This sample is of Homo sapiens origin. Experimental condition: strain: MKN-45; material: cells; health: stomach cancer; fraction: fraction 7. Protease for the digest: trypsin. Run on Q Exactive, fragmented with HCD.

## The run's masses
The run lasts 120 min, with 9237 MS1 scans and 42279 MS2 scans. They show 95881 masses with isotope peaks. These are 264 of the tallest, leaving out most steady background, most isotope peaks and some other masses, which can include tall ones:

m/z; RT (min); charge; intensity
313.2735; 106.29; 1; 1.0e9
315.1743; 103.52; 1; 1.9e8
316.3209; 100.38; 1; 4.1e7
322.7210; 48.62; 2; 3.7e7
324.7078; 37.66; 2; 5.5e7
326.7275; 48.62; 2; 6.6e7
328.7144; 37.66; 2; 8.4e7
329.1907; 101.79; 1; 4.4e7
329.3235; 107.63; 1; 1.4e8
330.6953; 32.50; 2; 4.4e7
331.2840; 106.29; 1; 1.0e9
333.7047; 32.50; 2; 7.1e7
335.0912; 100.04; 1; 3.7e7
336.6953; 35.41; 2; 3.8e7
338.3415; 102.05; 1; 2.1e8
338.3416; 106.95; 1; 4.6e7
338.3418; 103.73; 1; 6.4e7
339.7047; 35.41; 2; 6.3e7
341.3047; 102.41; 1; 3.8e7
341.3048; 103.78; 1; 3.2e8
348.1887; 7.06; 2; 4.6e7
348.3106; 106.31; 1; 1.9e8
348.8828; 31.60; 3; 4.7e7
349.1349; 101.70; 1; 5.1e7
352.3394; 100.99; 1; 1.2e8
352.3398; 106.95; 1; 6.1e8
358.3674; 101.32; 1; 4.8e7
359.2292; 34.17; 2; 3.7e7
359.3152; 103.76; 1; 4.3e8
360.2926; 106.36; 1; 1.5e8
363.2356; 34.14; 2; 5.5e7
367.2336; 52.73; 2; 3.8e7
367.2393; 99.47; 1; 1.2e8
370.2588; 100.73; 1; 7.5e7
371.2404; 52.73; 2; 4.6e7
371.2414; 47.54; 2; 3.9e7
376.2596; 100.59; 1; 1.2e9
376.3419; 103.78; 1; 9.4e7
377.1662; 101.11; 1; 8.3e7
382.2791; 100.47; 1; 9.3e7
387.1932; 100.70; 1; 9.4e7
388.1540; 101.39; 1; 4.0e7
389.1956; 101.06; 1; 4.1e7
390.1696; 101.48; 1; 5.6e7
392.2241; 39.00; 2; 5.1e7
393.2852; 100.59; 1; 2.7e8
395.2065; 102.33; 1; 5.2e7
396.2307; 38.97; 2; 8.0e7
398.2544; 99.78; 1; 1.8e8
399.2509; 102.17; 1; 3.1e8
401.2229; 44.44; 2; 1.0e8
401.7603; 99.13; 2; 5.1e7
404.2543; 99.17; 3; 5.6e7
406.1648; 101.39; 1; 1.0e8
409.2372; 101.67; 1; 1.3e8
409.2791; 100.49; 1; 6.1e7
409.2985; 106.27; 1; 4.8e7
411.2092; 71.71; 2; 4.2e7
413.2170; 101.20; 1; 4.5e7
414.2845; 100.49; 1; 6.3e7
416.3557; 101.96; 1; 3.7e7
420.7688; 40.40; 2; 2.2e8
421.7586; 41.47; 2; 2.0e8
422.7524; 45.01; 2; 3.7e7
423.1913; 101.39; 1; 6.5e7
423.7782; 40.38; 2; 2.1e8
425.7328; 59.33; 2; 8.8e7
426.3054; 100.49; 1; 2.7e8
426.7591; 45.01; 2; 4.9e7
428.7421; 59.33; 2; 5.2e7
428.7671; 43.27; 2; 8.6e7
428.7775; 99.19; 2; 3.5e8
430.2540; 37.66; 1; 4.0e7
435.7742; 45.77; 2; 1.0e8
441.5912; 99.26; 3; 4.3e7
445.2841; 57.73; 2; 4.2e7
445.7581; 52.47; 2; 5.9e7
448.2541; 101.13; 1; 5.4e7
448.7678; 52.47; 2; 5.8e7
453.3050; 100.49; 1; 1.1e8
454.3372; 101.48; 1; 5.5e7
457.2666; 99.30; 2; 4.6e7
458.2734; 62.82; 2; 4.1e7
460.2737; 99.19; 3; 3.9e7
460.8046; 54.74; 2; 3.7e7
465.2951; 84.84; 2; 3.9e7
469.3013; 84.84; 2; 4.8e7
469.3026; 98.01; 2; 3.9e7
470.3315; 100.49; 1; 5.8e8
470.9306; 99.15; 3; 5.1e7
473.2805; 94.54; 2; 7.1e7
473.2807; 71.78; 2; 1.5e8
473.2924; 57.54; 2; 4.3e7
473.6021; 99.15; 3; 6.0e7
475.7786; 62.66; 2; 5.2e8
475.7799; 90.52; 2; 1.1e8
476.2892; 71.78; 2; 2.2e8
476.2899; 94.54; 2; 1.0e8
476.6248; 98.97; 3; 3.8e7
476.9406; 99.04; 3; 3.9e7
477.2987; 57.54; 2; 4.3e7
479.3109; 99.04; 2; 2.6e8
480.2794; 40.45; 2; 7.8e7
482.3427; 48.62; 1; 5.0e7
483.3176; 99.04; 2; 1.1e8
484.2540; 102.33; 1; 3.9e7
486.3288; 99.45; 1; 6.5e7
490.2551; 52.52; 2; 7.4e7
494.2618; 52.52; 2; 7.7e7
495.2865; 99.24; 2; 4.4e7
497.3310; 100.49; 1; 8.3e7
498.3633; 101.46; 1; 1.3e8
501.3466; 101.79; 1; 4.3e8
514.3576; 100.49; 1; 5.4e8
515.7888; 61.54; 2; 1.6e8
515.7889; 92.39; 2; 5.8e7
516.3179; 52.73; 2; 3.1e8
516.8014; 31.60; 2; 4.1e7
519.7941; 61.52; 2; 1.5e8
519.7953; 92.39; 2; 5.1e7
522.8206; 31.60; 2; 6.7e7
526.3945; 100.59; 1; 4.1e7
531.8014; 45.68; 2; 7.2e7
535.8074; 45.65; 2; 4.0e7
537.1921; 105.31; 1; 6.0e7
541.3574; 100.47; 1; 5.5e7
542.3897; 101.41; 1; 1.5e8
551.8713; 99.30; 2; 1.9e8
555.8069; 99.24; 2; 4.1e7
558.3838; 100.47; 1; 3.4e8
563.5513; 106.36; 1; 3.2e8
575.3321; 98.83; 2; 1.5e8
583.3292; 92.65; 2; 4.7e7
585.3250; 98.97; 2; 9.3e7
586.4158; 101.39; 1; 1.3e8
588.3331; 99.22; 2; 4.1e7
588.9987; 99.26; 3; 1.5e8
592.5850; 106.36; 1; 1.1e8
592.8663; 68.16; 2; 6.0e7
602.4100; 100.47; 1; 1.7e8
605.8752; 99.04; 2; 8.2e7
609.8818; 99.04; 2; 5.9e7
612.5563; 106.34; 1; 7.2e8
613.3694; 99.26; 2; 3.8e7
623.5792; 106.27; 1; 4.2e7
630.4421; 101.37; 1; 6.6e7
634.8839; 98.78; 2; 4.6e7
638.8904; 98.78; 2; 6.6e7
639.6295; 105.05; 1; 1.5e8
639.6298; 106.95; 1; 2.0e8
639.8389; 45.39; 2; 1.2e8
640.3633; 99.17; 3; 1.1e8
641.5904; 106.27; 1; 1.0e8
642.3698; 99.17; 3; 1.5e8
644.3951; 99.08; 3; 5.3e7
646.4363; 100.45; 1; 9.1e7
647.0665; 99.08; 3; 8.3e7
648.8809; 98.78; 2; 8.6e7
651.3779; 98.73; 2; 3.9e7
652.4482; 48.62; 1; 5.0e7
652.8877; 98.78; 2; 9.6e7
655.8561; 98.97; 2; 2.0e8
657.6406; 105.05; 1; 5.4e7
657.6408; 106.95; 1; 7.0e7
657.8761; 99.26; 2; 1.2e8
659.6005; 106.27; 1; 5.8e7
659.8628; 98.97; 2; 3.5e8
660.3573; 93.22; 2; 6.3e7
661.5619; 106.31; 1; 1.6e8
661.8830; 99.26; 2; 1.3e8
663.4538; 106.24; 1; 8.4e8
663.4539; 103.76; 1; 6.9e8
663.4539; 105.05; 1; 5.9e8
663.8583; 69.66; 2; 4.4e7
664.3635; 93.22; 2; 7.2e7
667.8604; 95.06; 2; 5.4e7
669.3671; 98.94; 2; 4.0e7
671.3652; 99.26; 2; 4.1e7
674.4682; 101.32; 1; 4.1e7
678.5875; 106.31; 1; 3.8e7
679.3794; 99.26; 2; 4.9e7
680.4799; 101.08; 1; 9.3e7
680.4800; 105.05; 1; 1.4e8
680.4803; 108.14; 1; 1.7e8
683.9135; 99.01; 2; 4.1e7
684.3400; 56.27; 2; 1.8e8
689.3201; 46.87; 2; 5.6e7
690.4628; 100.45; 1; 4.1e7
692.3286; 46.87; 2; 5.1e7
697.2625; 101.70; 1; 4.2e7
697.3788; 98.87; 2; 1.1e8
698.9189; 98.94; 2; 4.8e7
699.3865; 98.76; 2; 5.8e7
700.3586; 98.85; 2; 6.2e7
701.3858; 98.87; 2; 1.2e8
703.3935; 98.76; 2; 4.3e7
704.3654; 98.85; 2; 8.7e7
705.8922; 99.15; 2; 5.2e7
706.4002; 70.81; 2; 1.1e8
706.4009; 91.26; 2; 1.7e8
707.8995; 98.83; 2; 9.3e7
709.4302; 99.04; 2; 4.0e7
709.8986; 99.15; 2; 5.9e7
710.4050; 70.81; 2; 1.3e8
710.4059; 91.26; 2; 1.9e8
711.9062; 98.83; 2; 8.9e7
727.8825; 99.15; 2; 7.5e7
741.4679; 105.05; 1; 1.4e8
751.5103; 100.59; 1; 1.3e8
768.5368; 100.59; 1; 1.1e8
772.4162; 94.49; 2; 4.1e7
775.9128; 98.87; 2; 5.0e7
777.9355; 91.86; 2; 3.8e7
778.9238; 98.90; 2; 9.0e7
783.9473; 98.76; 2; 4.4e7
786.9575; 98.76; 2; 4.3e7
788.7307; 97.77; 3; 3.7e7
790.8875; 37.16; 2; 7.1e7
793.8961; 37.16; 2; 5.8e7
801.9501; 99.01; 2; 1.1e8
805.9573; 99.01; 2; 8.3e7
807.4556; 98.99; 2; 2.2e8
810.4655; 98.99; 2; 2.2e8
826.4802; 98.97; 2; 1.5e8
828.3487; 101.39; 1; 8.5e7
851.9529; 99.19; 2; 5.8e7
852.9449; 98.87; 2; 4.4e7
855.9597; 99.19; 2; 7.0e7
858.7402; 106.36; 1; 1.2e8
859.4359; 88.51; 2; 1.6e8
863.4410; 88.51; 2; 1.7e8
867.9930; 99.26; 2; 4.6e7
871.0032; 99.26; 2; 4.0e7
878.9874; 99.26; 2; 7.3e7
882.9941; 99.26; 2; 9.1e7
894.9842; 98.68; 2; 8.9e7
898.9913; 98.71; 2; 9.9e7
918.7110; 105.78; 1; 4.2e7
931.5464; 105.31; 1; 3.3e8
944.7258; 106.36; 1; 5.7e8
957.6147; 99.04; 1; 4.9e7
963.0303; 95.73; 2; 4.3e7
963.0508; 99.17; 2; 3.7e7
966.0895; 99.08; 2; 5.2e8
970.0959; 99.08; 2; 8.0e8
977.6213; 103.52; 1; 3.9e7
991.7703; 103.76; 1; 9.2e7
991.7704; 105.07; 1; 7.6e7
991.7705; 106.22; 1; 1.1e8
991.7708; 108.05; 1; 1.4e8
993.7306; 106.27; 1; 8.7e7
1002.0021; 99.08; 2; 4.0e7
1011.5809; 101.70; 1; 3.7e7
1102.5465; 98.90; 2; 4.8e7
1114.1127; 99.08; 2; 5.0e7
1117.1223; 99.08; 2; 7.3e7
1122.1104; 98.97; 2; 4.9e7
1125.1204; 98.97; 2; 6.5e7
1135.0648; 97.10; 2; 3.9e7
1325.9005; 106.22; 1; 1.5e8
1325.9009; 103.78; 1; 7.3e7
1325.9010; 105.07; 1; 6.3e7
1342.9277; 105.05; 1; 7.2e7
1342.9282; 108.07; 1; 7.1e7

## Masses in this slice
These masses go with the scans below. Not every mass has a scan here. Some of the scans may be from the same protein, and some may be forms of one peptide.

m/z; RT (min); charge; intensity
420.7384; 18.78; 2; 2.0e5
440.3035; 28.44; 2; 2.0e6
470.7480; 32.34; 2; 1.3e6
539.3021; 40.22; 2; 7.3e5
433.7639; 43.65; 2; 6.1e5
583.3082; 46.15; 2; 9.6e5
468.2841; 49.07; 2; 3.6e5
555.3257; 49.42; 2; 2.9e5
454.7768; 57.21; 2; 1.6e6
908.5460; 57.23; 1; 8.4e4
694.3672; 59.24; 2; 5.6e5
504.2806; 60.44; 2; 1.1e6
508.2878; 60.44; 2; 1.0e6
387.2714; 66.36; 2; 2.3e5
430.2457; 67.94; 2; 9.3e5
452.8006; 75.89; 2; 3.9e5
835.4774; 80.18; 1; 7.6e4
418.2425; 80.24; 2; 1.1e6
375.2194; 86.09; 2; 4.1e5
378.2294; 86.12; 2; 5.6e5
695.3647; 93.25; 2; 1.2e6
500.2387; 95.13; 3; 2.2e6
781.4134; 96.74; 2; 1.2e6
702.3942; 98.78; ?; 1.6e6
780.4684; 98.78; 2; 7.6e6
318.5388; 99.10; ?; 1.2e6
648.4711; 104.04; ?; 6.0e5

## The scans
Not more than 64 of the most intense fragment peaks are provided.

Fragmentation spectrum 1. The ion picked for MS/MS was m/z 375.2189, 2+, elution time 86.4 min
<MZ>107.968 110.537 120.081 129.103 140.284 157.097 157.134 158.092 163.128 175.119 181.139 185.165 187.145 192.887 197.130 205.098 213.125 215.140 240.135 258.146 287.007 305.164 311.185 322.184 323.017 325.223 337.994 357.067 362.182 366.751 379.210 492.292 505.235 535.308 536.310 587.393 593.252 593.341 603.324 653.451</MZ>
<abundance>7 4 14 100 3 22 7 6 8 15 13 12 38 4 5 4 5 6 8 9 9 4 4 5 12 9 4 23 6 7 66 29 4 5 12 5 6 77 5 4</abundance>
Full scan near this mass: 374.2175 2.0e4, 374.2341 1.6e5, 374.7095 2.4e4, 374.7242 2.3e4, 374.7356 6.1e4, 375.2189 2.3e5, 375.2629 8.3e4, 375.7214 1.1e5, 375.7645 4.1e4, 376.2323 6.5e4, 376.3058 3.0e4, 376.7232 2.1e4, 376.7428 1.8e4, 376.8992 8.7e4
Annotated peaks: y1 175.119 | y2 322.184 | y3 379.210 | y4 492.292 | y5 593.341 | b2 157.097 | b3 258.146 | y1-NH3 158.092 | y2-NH3 305.164 | y3-NH3 362.182 | b3-H2O 240.135 | a2 129.103 | internal TL-CO 187.145 | internal TL-H2O 197.130 | internal GF 205.098 | internal TL 215.140 | imm F 120.081
Interpretation: GVTLGFR (secure, 98%)
Protein: Large ribosomal subunit protein uL6 (RPL9, P32969)

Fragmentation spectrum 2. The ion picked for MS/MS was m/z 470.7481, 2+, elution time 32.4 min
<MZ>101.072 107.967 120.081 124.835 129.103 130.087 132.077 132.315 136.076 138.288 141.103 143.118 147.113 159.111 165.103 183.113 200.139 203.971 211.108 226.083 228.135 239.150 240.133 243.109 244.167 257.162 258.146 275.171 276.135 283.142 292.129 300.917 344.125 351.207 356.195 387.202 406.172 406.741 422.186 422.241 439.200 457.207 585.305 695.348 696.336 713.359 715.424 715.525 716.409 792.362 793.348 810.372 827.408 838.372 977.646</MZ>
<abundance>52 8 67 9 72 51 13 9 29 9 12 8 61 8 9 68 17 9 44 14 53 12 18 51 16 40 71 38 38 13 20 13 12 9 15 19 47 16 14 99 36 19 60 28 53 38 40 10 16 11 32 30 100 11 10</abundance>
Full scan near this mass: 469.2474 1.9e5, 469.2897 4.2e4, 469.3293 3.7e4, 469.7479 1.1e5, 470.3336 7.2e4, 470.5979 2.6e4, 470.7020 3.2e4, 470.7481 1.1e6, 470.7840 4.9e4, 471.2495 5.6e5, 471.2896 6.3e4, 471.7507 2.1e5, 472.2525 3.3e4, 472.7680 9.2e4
Annotated peaks: y1 147.113 | y2 275.171 | y3 422.241 | y4 585.305 | y5 713.359 | y6 827.408 | b2 228.135 | b3 356.195 | y1-H2O 129.103 | y1-NH3 130.087 | y2-H2O 257.162 | y2-NH3 258.146 | y5-NH3 696.336 | y6-NH3 810.372 | b2-NH3 211.108 | a2 200.139 | internal NQ 243.109 | internal FQ 276.135 | internal QY 292.129 | internal NQY 406.172 | internal QYF 439.200 | imm Q 101.072 | imm F 120.081 | imm Y 136.076
Interpretation: LNQYFQK (secure, 99%)
Protein: ATP-dependent RNA helicase A (DHX9, Q08211)

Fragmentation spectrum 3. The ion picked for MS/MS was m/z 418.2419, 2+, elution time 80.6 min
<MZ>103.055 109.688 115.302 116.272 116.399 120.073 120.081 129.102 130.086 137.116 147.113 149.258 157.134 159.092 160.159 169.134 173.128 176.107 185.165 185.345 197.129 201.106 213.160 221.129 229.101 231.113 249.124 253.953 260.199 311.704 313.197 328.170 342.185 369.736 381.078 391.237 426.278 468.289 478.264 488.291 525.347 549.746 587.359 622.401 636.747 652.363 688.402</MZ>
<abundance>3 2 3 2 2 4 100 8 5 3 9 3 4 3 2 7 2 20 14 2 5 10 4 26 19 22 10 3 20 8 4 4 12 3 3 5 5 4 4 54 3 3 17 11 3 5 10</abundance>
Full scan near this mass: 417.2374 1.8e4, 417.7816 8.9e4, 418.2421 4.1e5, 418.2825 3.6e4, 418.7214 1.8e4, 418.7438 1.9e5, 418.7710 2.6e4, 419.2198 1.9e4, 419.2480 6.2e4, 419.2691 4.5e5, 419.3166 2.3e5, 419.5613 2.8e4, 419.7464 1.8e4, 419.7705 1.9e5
Annotated peaks: y1 147.113 | y2 260.199 | y3 391.237 | y4 488.291 | y5 587.359 | y6 688.402 | b2 249.124 | y1-H2O 129.102 | y1-NH3 130.086 | b2-H2O 231.113 | a2 221.129 | internal VP-CO 169.134 | internal VP 197.129 | internal PM-CO 201.106 | internal PM 229.101 | internal VPM 328.170 | internal PML 342.185 | imm F 120.081
Interpretation: FTVPMLK (secure, 99%)
Protein: X-ray repair cross-complementing protein 6 (XRCC6, P12956)

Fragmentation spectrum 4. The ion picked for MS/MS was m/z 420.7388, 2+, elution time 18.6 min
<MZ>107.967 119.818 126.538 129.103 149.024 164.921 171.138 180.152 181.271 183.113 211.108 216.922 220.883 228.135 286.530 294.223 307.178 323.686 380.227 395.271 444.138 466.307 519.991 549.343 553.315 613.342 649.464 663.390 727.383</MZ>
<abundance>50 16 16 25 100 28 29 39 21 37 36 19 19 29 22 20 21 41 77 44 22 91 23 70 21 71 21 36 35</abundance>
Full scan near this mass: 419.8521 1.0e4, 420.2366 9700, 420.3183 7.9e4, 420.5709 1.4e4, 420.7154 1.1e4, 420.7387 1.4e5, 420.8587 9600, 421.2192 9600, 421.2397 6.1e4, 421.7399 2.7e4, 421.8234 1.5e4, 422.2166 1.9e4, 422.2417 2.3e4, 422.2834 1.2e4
Annotated peaks: y2 294.223 | y3 395.271 | y4 466.307 | y5 613.342 | y5^2 307.178 | y6 727.383 | b2 228.135 | y5-CH4SO 549.343 | y6-CH4SO 663.390 | b2-NH3 211.108
Interpretation: LNM[+15.9949]ATLR[+6.0201] (secure, 99%)
Protein: ATP-dependent RNA helicase A (DHX9, Q08211)

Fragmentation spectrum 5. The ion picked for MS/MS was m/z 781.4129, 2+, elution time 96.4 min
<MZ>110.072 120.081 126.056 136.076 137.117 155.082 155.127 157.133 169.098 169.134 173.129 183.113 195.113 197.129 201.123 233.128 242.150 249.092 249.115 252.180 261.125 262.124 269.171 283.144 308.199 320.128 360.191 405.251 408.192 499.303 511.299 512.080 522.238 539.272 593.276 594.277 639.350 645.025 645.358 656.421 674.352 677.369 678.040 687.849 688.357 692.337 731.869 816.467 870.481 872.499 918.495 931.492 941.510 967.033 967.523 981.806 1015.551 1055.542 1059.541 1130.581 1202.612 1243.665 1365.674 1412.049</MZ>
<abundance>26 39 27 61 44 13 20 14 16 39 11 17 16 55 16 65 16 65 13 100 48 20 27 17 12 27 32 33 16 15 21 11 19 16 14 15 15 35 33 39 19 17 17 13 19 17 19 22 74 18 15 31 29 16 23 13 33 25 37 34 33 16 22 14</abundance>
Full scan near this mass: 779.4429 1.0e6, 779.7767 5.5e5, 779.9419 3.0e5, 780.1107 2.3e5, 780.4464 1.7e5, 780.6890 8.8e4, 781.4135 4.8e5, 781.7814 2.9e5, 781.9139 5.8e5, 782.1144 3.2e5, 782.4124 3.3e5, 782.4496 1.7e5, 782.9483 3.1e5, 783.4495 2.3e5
Annotated peaks: y1 155.127 | y2 269.171 | y4 511.299 | y5 674.352 | y7 870.481 | y8 941.510 | y9 1055.542 | y10 1202.612 | y11 1365.674 | y12^2 731.869 | b2 197.129 | b3 360.191 | b6 692.337 | y1-H2O 137.117 | a2 169.134 | internal PYF 408.192 | imm F 120.081 | imm Y 136.076
Interpretation: VPYFNAPVYLENK[+8.0142] (secure, 99%)
Protein: H/ACA ribonucleoprotein complex subunit 1 (GAR1, Q9NY12)

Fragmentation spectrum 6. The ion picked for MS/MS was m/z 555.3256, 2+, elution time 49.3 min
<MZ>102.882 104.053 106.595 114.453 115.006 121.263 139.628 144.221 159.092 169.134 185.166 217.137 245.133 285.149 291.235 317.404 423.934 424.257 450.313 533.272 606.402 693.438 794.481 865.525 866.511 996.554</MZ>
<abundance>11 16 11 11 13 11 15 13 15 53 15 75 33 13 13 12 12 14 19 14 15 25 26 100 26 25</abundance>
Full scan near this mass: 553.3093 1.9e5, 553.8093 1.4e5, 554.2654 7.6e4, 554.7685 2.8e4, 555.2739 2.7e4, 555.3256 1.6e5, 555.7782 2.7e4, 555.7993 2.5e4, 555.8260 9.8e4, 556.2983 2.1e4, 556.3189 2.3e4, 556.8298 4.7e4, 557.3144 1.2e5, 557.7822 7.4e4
Annotated peaks: y4 450.313 | y6 606.402 | y7 693.438 | y8 794.481 | y9 865.525 | y10 996.554 | b2 245.133 | y9-H2O^2 424.257 | a2 217.137 | imm M 104.053
Interpretation: IMATSGVVAVR[+6.0201] (secure, 99%)
Protein: CLIP-associating protein 1 (CLASP1, Q7Z460)

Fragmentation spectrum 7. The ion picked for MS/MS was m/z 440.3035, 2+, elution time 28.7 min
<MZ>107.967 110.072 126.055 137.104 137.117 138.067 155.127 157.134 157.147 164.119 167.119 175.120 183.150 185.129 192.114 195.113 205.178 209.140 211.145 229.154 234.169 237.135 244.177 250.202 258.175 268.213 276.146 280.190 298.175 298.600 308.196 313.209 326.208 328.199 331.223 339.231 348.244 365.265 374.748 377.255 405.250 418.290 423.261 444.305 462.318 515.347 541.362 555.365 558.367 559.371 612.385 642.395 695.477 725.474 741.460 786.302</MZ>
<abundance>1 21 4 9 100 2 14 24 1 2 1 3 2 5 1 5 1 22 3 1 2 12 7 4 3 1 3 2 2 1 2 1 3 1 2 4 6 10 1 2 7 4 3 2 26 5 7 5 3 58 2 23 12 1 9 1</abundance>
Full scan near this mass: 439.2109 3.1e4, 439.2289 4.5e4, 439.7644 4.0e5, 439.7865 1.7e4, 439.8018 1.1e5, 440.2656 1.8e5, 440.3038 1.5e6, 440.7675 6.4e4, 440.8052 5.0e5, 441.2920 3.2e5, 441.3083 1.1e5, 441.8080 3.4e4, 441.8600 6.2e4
Annotated peaks: y1 155.127 | y2 268.213 | y3 365.265 | y4 462.318 | y5 559.371 | y5^2 280.190 | y6 695.477 | y6^2 348.244 | b2 185.129 | b4 418.290 | b5 515.347 | b5^2 258.175 | b7 725.474 | y1-H2O 137.117 | y2-H2O 250.202 | y4-H2O 444.305 | b2-H2O 167.119 | a2 157.134 | internal PPI 308.196 | internal K[+8.0142]PP 331.223 | internal PPPI 405.250
Interpretation: ALK[+8.0142]PPPIK[+8.0142] (secure, 99%)
Protein: X-ray repair cross-complementing protein 6 (XRCC6, P12956)

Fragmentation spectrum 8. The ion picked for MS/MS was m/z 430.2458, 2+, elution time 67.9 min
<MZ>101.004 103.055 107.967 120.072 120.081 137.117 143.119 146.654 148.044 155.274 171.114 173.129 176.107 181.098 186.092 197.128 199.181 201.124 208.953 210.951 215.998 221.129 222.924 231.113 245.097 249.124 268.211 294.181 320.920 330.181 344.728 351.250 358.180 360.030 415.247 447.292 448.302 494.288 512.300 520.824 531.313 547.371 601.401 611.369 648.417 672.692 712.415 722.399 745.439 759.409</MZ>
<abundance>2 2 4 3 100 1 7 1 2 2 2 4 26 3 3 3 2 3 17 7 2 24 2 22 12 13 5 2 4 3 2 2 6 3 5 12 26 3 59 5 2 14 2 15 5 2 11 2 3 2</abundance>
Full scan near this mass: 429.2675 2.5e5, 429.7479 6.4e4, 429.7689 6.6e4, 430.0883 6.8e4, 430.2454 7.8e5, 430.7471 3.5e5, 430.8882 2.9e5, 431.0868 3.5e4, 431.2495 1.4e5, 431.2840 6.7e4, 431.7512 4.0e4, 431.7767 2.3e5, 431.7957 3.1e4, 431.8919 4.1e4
Against scan 3, this peptide measures about 24.01 Da heavier. Recurring here: scan 3's b2. Shifted by that mass: that scan's y3 to 415.247, y4 to 512.300, y5 to 611.369, y6 to 712.415.
Annotated peaks: y2 268.211 | y3 415.247 | y4 512.300 | y5 611.369 | y6 712.415 | b2 249.124 | y1-H2O 137.117 | y3-CH4SO 351.250 | y4-CH4SO 448.302 | y4-H2O 494.288 | y5-CH4SO 547.371 | y6-CH4SO 648.417 | b2-H2O 231.113 | b3-H2O 330.181 | a2 221.129 | internal TV-CO 173.129 | internal VP 197.128 | internal TV 201.124 | internal PM[+15.9949] 245.097 | internal PM[+15.9949]L 358.180 | imm F 120.081
Interpretation: FTVPM[+15.9949]LK[+8.0142] (secure, 99%)
Protein: X-ray repair cross-complementing protein 6 (XRCC6, P12956)

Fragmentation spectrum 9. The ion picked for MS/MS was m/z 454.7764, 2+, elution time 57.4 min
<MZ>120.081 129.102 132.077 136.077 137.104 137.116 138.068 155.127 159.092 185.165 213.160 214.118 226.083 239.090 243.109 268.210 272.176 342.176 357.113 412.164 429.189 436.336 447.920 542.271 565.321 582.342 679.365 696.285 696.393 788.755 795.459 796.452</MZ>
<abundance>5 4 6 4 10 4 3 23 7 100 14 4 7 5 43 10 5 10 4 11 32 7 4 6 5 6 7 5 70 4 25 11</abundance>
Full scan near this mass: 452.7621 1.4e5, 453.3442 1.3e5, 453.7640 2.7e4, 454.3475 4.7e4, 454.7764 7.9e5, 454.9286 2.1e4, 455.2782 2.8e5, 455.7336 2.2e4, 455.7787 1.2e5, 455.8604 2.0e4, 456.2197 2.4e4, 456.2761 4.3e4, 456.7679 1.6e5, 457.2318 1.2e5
Annotated peaks: y1 155.127 | y2 268.210 | y4 582.342 | y5 696.393 | y6 795.459 | b2 213.160 | y1-H2O 137.116 | y4-NH3 565.321 | y5-NH3 679.365 | a2 185.165 | internal VN 214.118 | internal NQ 243.109 | internal VNQ 342.176 | internal NQW 429.189 | internal NQWI 542.271 | imm W 159.092
Interpretation: LVNQWIK[+8.0142] (secure, 99%)
Protein: DNA mismatch repair protein Msh2 (MSH2, P43246)

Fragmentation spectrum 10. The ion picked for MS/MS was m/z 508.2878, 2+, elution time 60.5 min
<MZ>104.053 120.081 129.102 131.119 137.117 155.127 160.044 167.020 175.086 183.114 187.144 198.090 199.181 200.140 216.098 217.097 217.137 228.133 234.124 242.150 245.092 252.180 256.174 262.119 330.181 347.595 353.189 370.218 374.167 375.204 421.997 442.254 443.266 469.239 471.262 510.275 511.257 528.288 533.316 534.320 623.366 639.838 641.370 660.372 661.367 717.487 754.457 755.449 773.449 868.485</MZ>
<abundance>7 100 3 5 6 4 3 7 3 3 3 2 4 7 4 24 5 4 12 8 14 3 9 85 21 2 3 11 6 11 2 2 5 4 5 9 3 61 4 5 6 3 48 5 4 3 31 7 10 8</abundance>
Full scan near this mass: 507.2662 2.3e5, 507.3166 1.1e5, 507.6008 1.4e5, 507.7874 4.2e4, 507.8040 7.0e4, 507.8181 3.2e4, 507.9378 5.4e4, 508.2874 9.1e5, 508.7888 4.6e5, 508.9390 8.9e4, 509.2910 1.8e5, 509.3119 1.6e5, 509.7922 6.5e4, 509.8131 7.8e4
Annotated peaks: y1 155.127 | y2 256.174 | y3 370.218 | y4 471.262 | y5 528.288 | y6 641.370 | y7 754.457 | b2 262.119 | b3 375.204 | y1-H2O 137.117 | y3-NH3 353.189 | y5-H2O 510.275 | y5-NH3 511.257 | y6-H2O 623.366 | b2-NH3 245.092 | a2 234.124 | internal NI-CO 200.140 | internal TN 216.098 | internal NI 228.133 | internal GTNT 374.167 | imm F 120.081
Interpretation: FNILGTNTK[+8.0142] (secure, 99%)
Protein: Signal transducer and activator of transcription 3 (STAT3, P40763)

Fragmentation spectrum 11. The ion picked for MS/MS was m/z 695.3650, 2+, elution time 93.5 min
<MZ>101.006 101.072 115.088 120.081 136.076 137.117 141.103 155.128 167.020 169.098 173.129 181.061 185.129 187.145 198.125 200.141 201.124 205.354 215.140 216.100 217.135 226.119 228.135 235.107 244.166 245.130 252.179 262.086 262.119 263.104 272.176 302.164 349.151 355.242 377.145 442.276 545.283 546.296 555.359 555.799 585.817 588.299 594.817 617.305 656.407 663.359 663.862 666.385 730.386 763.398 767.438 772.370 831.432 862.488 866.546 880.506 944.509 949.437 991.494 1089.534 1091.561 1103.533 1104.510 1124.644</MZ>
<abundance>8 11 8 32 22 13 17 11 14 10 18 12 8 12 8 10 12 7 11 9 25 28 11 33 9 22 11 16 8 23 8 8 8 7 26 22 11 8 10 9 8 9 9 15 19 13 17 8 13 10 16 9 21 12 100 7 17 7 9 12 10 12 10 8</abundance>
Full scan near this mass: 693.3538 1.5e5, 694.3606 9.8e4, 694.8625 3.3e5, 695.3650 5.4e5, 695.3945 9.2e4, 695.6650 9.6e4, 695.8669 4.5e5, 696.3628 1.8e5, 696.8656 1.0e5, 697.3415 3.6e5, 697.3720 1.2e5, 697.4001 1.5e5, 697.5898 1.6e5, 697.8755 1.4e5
Annotated peaks: y1 155.128 | y3 355.242 | y4 442.276 | y5 555.359 | y6 656.407 | y8 866.546 | b2 263.104 | b3 377.145 | y1-H2O 137.117 | y10-NH3^2 555.799 | b10-H2O 1104.510 | a2 235.107 | a3 349.151 | imm F 120.081
Interpretation: DFNM[+15.9949]PLTISSLK[+8.0142] (secure, 99%)
Protein: PDZ and LIM domain protein 5 (PDLIM5, Q96HC4)

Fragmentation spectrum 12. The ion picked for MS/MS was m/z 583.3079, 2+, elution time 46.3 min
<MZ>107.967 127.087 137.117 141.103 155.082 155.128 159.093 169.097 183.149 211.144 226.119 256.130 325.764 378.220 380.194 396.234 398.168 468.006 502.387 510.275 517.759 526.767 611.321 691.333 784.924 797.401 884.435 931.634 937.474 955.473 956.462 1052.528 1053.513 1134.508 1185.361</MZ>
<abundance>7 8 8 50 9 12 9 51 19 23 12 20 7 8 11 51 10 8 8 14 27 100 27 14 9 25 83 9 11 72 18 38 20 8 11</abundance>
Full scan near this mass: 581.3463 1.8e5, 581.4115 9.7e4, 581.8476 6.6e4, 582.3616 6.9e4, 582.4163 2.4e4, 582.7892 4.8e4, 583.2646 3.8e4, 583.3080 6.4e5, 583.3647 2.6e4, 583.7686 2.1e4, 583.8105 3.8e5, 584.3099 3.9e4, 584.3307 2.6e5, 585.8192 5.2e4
Annotated peaks: y1 155.128 | y4 396.234 | y5 510.275 | y6 611.321 | y7 797.401 | y8 884.435 | y9 955.473 | y10 1052.528 | y10^2 526.767 | b2 211.144 | y1-H2O 137.117 | y4-H2O 378.220 | y9-H2O 937.474 | y10-H2O^2 517.759 | a2 183.149 | internal PA-CO 141.103 | internal PA 169.097 | internal PAS 256.130 | imm W 159.093
Interpretation: IPASWTNPSGK[+8.0142] (secure, 99%)
Protein: Tripeptidyl-peptidase 2 (TPP2, P29144)

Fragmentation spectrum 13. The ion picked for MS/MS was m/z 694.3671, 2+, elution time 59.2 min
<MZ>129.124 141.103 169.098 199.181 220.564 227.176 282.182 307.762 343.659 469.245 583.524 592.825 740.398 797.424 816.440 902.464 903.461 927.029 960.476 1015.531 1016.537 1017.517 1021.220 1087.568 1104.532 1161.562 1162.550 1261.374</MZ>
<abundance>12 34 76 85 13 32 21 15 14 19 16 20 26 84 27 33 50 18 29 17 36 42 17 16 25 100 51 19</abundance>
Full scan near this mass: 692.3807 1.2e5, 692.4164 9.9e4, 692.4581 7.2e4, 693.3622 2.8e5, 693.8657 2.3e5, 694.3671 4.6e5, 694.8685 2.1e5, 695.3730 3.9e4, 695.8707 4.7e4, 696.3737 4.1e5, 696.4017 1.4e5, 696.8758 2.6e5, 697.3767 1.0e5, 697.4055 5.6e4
Annotated peaks: y5 469.245 | y8 740.398 | y9 797.424 | y10 960.476 | y11 1017.517 | y12 1104.532 | y13 1161.562 | b2 227.176 | b12-H2O 1015.531 | a2 199.181
Interpretation: LLGSGYGGLTGGSSR[+6.0201] (secure, 99%)
Protein: CLIP-associating protein 1 (CLASP1, Q7Z460)

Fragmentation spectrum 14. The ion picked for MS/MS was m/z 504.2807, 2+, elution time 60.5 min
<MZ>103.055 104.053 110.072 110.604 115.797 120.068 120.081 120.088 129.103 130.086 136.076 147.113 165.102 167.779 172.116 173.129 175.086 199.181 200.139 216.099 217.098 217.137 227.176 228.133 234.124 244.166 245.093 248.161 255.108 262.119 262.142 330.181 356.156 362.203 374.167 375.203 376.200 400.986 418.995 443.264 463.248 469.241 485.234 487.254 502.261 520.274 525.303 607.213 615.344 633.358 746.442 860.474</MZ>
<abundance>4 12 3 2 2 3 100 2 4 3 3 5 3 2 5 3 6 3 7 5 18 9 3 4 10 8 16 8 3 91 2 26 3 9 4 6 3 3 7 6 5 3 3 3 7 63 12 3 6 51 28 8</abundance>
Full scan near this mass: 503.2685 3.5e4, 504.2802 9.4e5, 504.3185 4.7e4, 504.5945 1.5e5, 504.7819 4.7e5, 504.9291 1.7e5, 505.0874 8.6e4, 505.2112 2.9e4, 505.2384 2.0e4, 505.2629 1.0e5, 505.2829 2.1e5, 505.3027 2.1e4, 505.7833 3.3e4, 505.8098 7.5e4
Compared with scan 10, this peptide measures about 8.01 Da lighter. The peaks in common include scan 10's b2 and b3. Shifted by that mass: scan 10's y1 to 147.113, y2 to 248.161, y3 to 362.203, y4 to 463.248, y5 to 520.274.
Annotated peaks: y1 147.113 | y2 248.161 | y3 362.203 | y4 463.248 | y5 520.274 | y6 633.358 | y7 746.442 | b2 262.119 | b3 375.203 | y1-H2O 129.103 | y1-NH3 130.086 | y5-H2O 502.261 | y6-H2O 615.344 | b2-NH3 245.093 | a2 234.124 | internal IL-CO 199.181 | internal NI-CO 200.139 | internal TN 216.099 | internal IL 227.176 | internal NI 228.133 | internal GTNT 374.167 | imm F 120.081
Interpretation: FNILGTNTK (secure, 99%)
Protein: Signal transducer and activator of transcription 3 (STAT3, P40763)

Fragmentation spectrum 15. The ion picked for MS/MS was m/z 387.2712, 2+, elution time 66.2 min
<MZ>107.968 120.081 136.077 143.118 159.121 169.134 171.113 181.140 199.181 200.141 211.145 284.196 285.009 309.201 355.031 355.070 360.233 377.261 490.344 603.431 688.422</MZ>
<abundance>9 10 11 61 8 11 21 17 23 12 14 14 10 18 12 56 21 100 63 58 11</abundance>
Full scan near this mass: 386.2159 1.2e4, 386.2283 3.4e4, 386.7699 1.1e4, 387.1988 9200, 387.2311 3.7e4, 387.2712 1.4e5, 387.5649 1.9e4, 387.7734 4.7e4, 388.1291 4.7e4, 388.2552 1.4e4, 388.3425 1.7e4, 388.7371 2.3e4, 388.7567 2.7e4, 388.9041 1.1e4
Annotated peaks: y1 181.140 | y3 377.261 | y4 490.344 | y5 603.431 | b2 171.113 | b3 284.196 | y3-NH3 360.233 | a2 143.118 | internal LP 211.145
Interpretation: GLILPVR[+6.0201] (secure, 98%)
Protein: Testis-expressed protein 10 (TEX10, Q9NXF1)

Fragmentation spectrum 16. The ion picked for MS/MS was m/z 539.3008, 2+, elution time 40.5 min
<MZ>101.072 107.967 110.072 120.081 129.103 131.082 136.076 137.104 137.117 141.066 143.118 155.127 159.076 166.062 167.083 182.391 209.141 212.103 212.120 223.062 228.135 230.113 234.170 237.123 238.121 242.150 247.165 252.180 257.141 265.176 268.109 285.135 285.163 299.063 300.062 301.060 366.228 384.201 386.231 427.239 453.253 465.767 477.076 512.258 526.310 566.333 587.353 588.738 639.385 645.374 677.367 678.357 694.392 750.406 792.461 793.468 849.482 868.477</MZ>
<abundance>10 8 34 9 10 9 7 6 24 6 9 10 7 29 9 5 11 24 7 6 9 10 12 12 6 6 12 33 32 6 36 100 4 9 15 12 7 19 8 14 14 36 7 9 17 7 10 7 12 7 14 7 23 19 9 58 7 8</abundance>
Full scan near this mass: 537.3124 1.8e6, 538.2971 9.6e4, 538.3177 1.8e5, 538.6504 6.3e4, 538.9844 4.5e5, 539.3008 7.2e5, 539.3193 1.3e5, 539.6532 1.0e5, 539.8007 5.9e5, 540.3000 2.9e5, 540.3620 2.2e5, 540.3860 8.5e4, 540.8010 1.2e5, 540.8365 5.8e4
Annotated peaks: y1 155.127 | y2 252.180 | y3 366.228 | y4 453.253 | y5 566.333 | y6 694.392 | y7 793.468 | y8^2 465.767 | b2 285.135 | b3 384.201 | b4 512.258 | y1-H2O 137.117 | y2-H2O 234.170 | y6-NH3 677.367 | a2 257.141 | internal NP 212.103 | internal VQ 228.135 | internal QL 242.150 | imm Q 101.072 | imm H 110.072 | imm F 120.081
Interpretation: FHVQLSNPK[+8.0142] (secure, 99%)
Protein: Integrin beta-4 (ITGB4, P16144)

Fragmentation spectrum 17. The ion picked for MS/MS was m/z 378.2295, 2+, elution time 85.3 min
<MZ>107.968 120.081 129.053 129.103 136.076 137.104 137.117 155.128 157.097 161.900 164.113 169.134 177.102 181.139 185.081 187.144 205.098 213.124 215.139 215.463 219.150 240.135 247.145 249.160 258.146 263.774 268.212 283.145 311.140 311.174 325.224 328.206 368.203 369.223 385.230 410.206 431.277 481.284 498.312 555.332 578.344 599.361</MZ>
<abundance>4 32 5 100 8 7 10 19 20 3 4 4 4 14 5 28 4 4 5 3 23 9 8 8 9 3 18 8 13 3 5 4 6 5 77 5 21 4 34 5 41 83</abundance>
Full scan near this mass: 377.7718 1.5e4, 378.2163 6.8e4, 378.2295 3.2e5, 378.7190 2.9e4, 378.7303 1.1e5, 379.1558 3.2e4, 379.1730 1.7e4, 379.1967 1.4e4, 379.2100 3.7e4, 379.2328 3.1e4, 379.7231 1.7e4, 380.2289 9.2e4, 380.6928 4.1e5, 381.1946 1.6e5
Relative to scan 1, this peptide measures about 6.02 Da heavier. Shared peaks include scan 1's b2 and b3. Moved by the same mass: that scan's y1 to 181.139, y2 to 328.206, y3 to 385.230, y4 to 498.312, y5 to 599.361.
Annotated peaks: y1 181.139 | y2 328.206 | y3 385.230 | y4 498.312 | y5 599.361 | b2 157.097 | b3 258.146 | y1-NH3 164.113 | y3-NH3 368.203 | y4-NH3 481.284 | b3-H2O 240.135 | a2 129.103 | p-H2O^2 369.223 | internal GF-CO 177.102 | internal TL-CO 187.144 | internal GF 205.098 | internal TL 215.139 | imm F 120.081
Interpretation: GVTLGFR[+6.0201] (secure, 99%)
Protein: Large ribosomal subunit protein uL6 (RPL9, P32969)

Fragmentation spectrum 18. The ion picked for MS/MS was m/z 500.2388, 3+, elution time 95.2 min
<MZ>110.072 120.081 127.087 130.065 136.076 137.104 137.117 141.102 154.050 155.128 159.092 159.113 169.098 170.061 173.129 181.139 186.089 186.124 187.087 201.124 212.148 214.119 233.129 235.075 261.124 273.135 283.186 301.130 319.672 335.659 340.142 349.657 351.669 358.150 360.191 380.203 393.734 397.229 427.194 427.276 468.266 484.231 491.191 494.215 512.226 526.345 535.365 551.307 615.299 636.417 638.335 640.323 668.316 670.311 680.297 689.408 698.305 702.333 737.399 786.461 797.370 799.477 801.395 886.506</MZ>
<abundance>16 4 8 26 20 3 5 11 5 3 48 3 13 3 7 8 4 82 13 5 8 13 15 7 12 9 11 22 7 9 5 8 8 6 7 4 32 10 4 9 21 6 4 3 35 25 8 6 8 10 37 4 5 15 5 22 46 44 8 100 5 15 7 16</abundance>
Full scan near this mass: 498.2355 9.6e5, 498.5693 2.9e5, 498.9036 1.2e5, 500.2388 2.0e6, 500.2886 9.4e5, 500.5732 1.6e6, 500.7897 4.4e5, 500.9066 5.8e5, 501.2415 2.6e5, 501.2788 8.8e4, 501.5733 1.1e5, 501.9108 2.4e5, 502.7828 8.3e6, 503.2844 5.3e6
Annotated peaks: y1 155.128 | y2 212.148 | y3 283.186 | y4 397.229 | y5 468.266 | y6 615.299 | y7 702.333 | y7^2 351.669 | y8 801.395 | b2 301.130 | b3 358.150 | b5 512.226 | b6 698.305 | b6^2 349.657 | b7 797.370 | y1-H2O 137.117 | y4-NH3 380.203 | y7-CH4SO 638.335 | y7-CH4SO^2 319.672 | y8-CH4SO 737.399 | b3-H2O 340.142 | b5-H2O 494.215 | b6-H2O 680.297 | a2 273.135 | a5 484.231 | a6 670.311 | imm H 110.072 | imm Y 136.076 | imm W 159.092
Interpretation: HYGPGWVSM[+15.9949]ANAGK[+8.0142] (secure, 99%)
Protein: Peptidyl-prolyl cis-trans isomerase B (PPIB, P23284)

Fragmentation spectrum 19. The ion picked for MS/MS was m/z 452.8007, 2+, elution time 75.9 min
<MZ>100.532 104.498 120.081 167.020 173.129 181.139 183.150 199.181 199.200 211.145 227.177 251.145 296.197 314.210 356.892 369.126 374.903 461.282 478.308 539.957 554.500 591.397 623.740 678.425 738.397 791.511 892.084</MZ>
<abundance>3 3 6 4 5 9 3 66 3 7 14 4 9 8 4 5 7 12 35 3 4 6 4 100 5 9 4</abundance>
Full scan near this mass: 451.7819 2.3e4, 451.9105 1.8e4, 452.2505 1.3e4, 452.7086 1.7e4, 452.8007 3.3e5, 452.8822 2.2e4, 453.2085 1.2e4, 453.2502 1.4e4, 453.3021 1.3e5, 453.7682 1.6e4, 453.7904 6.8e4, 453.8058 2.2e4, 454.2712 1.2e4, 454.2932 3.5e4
Annotated peaks: y1 181.139 | y4 478.308 | y5 591.397 | y5^2 296.197 | y6 678.425 | y7 791.511 | b2 227.177 | b3 314.210 | y2-NH3 251.145 | y4-NH3 461.282 | a2 199.181 | internal LP-CO 183.150 | internal LP 211.145
Interpretation: LISLPLSR[+6.0201] (secure, 99%)
Protein: Chromatin accessibility complex protein 1 (CHRAC1, Q9NRG0)

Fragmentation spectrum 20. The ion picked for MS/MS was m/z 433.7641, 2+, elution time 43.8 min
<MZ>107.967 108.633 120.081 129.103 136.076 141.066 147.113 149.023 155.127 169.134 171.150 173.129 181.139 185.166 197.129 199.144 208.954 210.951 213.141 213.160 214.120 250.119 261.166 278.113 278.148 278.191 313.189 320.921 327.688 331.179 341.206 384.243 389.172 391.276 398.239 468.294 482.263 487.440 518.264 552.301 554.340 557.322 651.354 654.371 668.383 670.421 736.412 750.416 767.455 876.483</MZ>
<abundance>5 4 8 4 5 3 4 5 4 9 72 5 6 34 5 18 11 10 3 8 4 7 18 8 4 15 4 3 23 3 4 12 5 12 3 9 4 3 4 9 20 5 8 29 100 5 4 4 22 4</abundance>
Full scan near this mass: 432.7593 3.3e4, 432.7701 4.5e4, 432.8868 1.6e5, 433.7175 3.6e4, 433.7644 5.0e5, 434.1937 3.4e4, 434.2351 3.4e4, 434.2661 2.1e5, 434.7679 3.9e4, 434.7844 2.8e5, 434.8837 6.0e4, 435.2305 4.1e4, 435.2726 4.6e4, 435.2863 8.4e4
Annotated peaks: y1 181.139 | y2 278.191 | y3 391.276 | y4 554.340 | y5 668.383 | y6 767.455 | b2 199.144 | b3 313.189 | y2-NH3 261.166 | y5-NH3 651.354 | a2 171.150 | internal VN 214.120 | internal NY-CO 250.119 | internal NY 278.113 | imm Y 136.076
Interpretation: VVNYLPR[+6.0201] (secure, 99%)
Protein: Lipopolysaccharide-responsive and beige-like anchor protein (LRBA, P50851)

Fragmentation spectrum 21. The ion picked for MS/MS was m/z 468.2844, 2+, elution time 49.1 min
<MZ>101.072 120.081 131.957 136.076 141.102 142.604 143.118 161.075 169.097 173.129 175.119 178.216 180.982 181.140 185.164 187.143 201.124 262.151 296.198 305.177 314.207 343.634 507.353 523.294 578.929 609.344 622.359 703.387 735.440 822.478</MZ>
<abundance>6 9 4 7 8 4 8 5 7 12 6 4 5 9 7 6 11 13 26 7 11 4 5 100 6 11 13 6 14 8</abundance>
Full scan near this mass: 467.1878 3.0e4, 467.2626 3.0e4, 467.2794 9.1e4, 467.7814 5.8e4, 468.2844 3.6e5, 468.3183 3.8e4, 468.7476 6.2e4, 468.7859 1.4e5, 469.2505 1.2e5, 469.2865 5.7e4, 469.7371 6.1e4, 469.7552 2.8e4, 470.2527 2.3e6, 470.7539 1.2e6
Annotated peaks: y1 181.140 | y5 523.294 | y5^2 262.151 | y6 622.359 | y7 735.440 | y8 822.478 | b2 201.124 | b3 314.207 | b3-H2O 296.198 | a2 173.129
Interpretation: LSLVPSSAR[+6.0201] (secure, 99%)
Protein: FAD synthase (FLAD1, Q8NFF5)

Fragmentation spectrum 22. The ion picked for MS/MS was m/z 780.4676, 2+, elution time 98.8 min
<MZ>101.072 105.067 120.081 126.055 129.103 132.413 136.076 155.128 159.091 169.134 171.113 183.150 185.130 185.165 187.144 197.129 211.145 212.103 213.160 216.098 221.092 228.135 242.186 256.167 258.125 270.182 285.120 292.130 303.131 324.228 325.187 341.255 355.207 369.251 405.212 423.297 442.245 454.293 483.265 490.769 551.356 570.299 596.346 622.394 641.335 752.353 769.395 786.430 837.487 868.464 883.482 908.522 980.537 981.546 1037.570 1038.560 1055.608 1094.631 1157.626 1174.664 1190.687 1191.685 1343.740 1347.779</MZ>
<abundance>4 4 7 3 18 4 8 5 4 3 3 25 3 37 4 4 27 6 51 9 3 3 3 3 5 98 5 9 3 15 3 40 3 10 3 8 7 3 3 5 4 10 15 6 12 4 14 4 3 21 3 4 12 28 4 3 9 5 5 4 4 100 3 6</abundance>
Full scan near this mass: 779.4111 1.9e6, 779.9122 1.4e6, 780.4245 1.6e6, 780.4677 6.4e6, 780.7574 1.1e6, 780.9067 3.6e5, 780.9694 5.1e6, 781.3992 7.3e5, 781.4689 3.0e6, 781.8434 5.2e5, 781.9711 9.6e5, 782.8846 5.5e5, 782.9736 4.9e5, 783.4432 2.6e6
Annotated peaks: y1 155.128 | y3 355.207 | y4 483.265 | y5 570.299 | y6 641.335 | y7 769.395 | y8 868.464 | y9 981.546 | y10 1094.631 | y11 1191.685 | y11^2 596.346 | y13 1347.779 | b2 213.160 | b3 270.182 | b4 369.251 | y11-NH3 1174.664 | a2 185.165 | a3 242.186 | a4 341.255 | internal VP-CO 169.134 | internal LG 171.113 | internal PI-CO 183.150 | internal VP 197.129 | internal PI 211.145 | internal SQ 216.098 | internal VQ 228.135 | internal PII 324.228 | internal VPII 423.297 | internal PIIVQ 551.356 | internal PIIVQA 622.394 | imm Q 101.072
Interpretation: VLGVPIIVQASQAEK[+8.0142] (secure, 99%)
Protein: RNA-binding protein 39 (RBM39, Q14498)

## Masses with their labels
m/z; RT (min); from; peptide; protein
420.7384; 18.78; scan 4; LNM[+15.9949]ATLR[+6.0201]; DHX9
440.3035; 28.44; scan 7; ALK[+8.0142]PPPIK[+8.0142]; XRCC6
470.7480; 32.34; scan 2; LNQYFQK; DHX9
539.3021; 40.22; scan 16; FHVQLSNPK[+8.0142]; ITGB4
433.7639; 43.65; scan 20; VVNYLPR[+6.0201]; LRBA
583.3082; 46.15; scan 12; IPASWTNPSGK[+8.0142]; TPP2
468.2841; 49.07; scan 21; LSLVPSSAR[+6.0201]; FLAD1
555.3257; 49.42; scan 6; IMATSGVVAVR[+6.0201]; CLASP1
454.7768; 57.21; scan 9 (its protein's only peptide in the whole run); LVNQWIK[+8.0142]; MSH2 (rests on one peptide)
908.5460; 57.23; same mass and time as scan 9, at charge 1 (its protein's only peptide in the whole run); LVNQWIK[+8.0142]; MSH2 (rests on one peptide)
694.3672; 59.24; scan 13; LLGSGYGGLTGGSSR[+6.0201]; CLASP1
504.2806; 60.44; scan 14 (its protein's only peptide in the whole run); FNILGTNTK; STAT3 (rests on one peptide)
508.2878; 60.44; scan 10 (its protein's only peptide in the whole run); FNILGTNTK[+8.0142]; STAT3 (rests on one peptide)
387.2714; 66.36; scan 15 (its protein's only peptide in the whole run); GLILPVR[+6.0201]; TEX10 (rests on one peptide)
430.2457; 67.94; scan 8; FTVPM[+15.9949]LK[+8.0142]; XRCC6
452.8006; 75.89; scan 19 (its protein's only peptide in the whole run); LISLPLSR[+6.0201]; CHRAC1 (rests on one peptide)
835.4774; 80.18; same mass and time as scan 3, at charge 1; FTVPMLK; XRCC6
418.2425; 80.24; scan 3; FTVPMLK; XRCC6
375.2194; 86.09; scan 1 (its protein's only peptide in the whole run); GVTLGFR; RPL9 (rests on one peptide)
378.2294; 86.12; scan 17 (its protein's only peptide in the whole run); GVTLGFR[+6.0201]; RPL9 (rests on one peptide)
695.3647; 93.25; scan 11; DFNM[+15.9949]PLTISSLK[+8.0142]; PDLIM5
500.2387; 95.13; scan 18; HYGPGWVSM[+15.9949]ANAGK[+8.0142]; PPIB
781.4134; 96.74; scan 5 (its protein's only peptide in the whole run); VPYFNAPVYLENK[+8.0142]; GAR1 (rests on one peptide)
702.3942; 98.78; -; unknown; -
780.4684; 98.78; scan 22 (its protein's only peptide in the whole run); VLGVPIIVQASQAEK[+8.0142]; RBM39 (rests on one peptide)
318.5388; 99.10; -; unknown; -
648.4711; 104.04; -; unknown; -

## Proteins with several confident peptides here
- Scans 2 and 4: 2 peptides of ATP-dependent RNA helicase A (DHX9, Q08211). These scans cover residues 185-191 and 945-951 of its 1270 residues.
- Scans 3, 7 and 8: 2 peptides of X-ray repair cross-complementing protein 6 (XRCC6, P12956). These scans cover residues 280-287 and 576-582 of its 609 residues.
- Scans 6 and 13: 2 peptides of CLIP-associating protein 1 (CLASP1, Q7Z460). These scans cover residues 424-434 and 692-706 of its 1538 residues.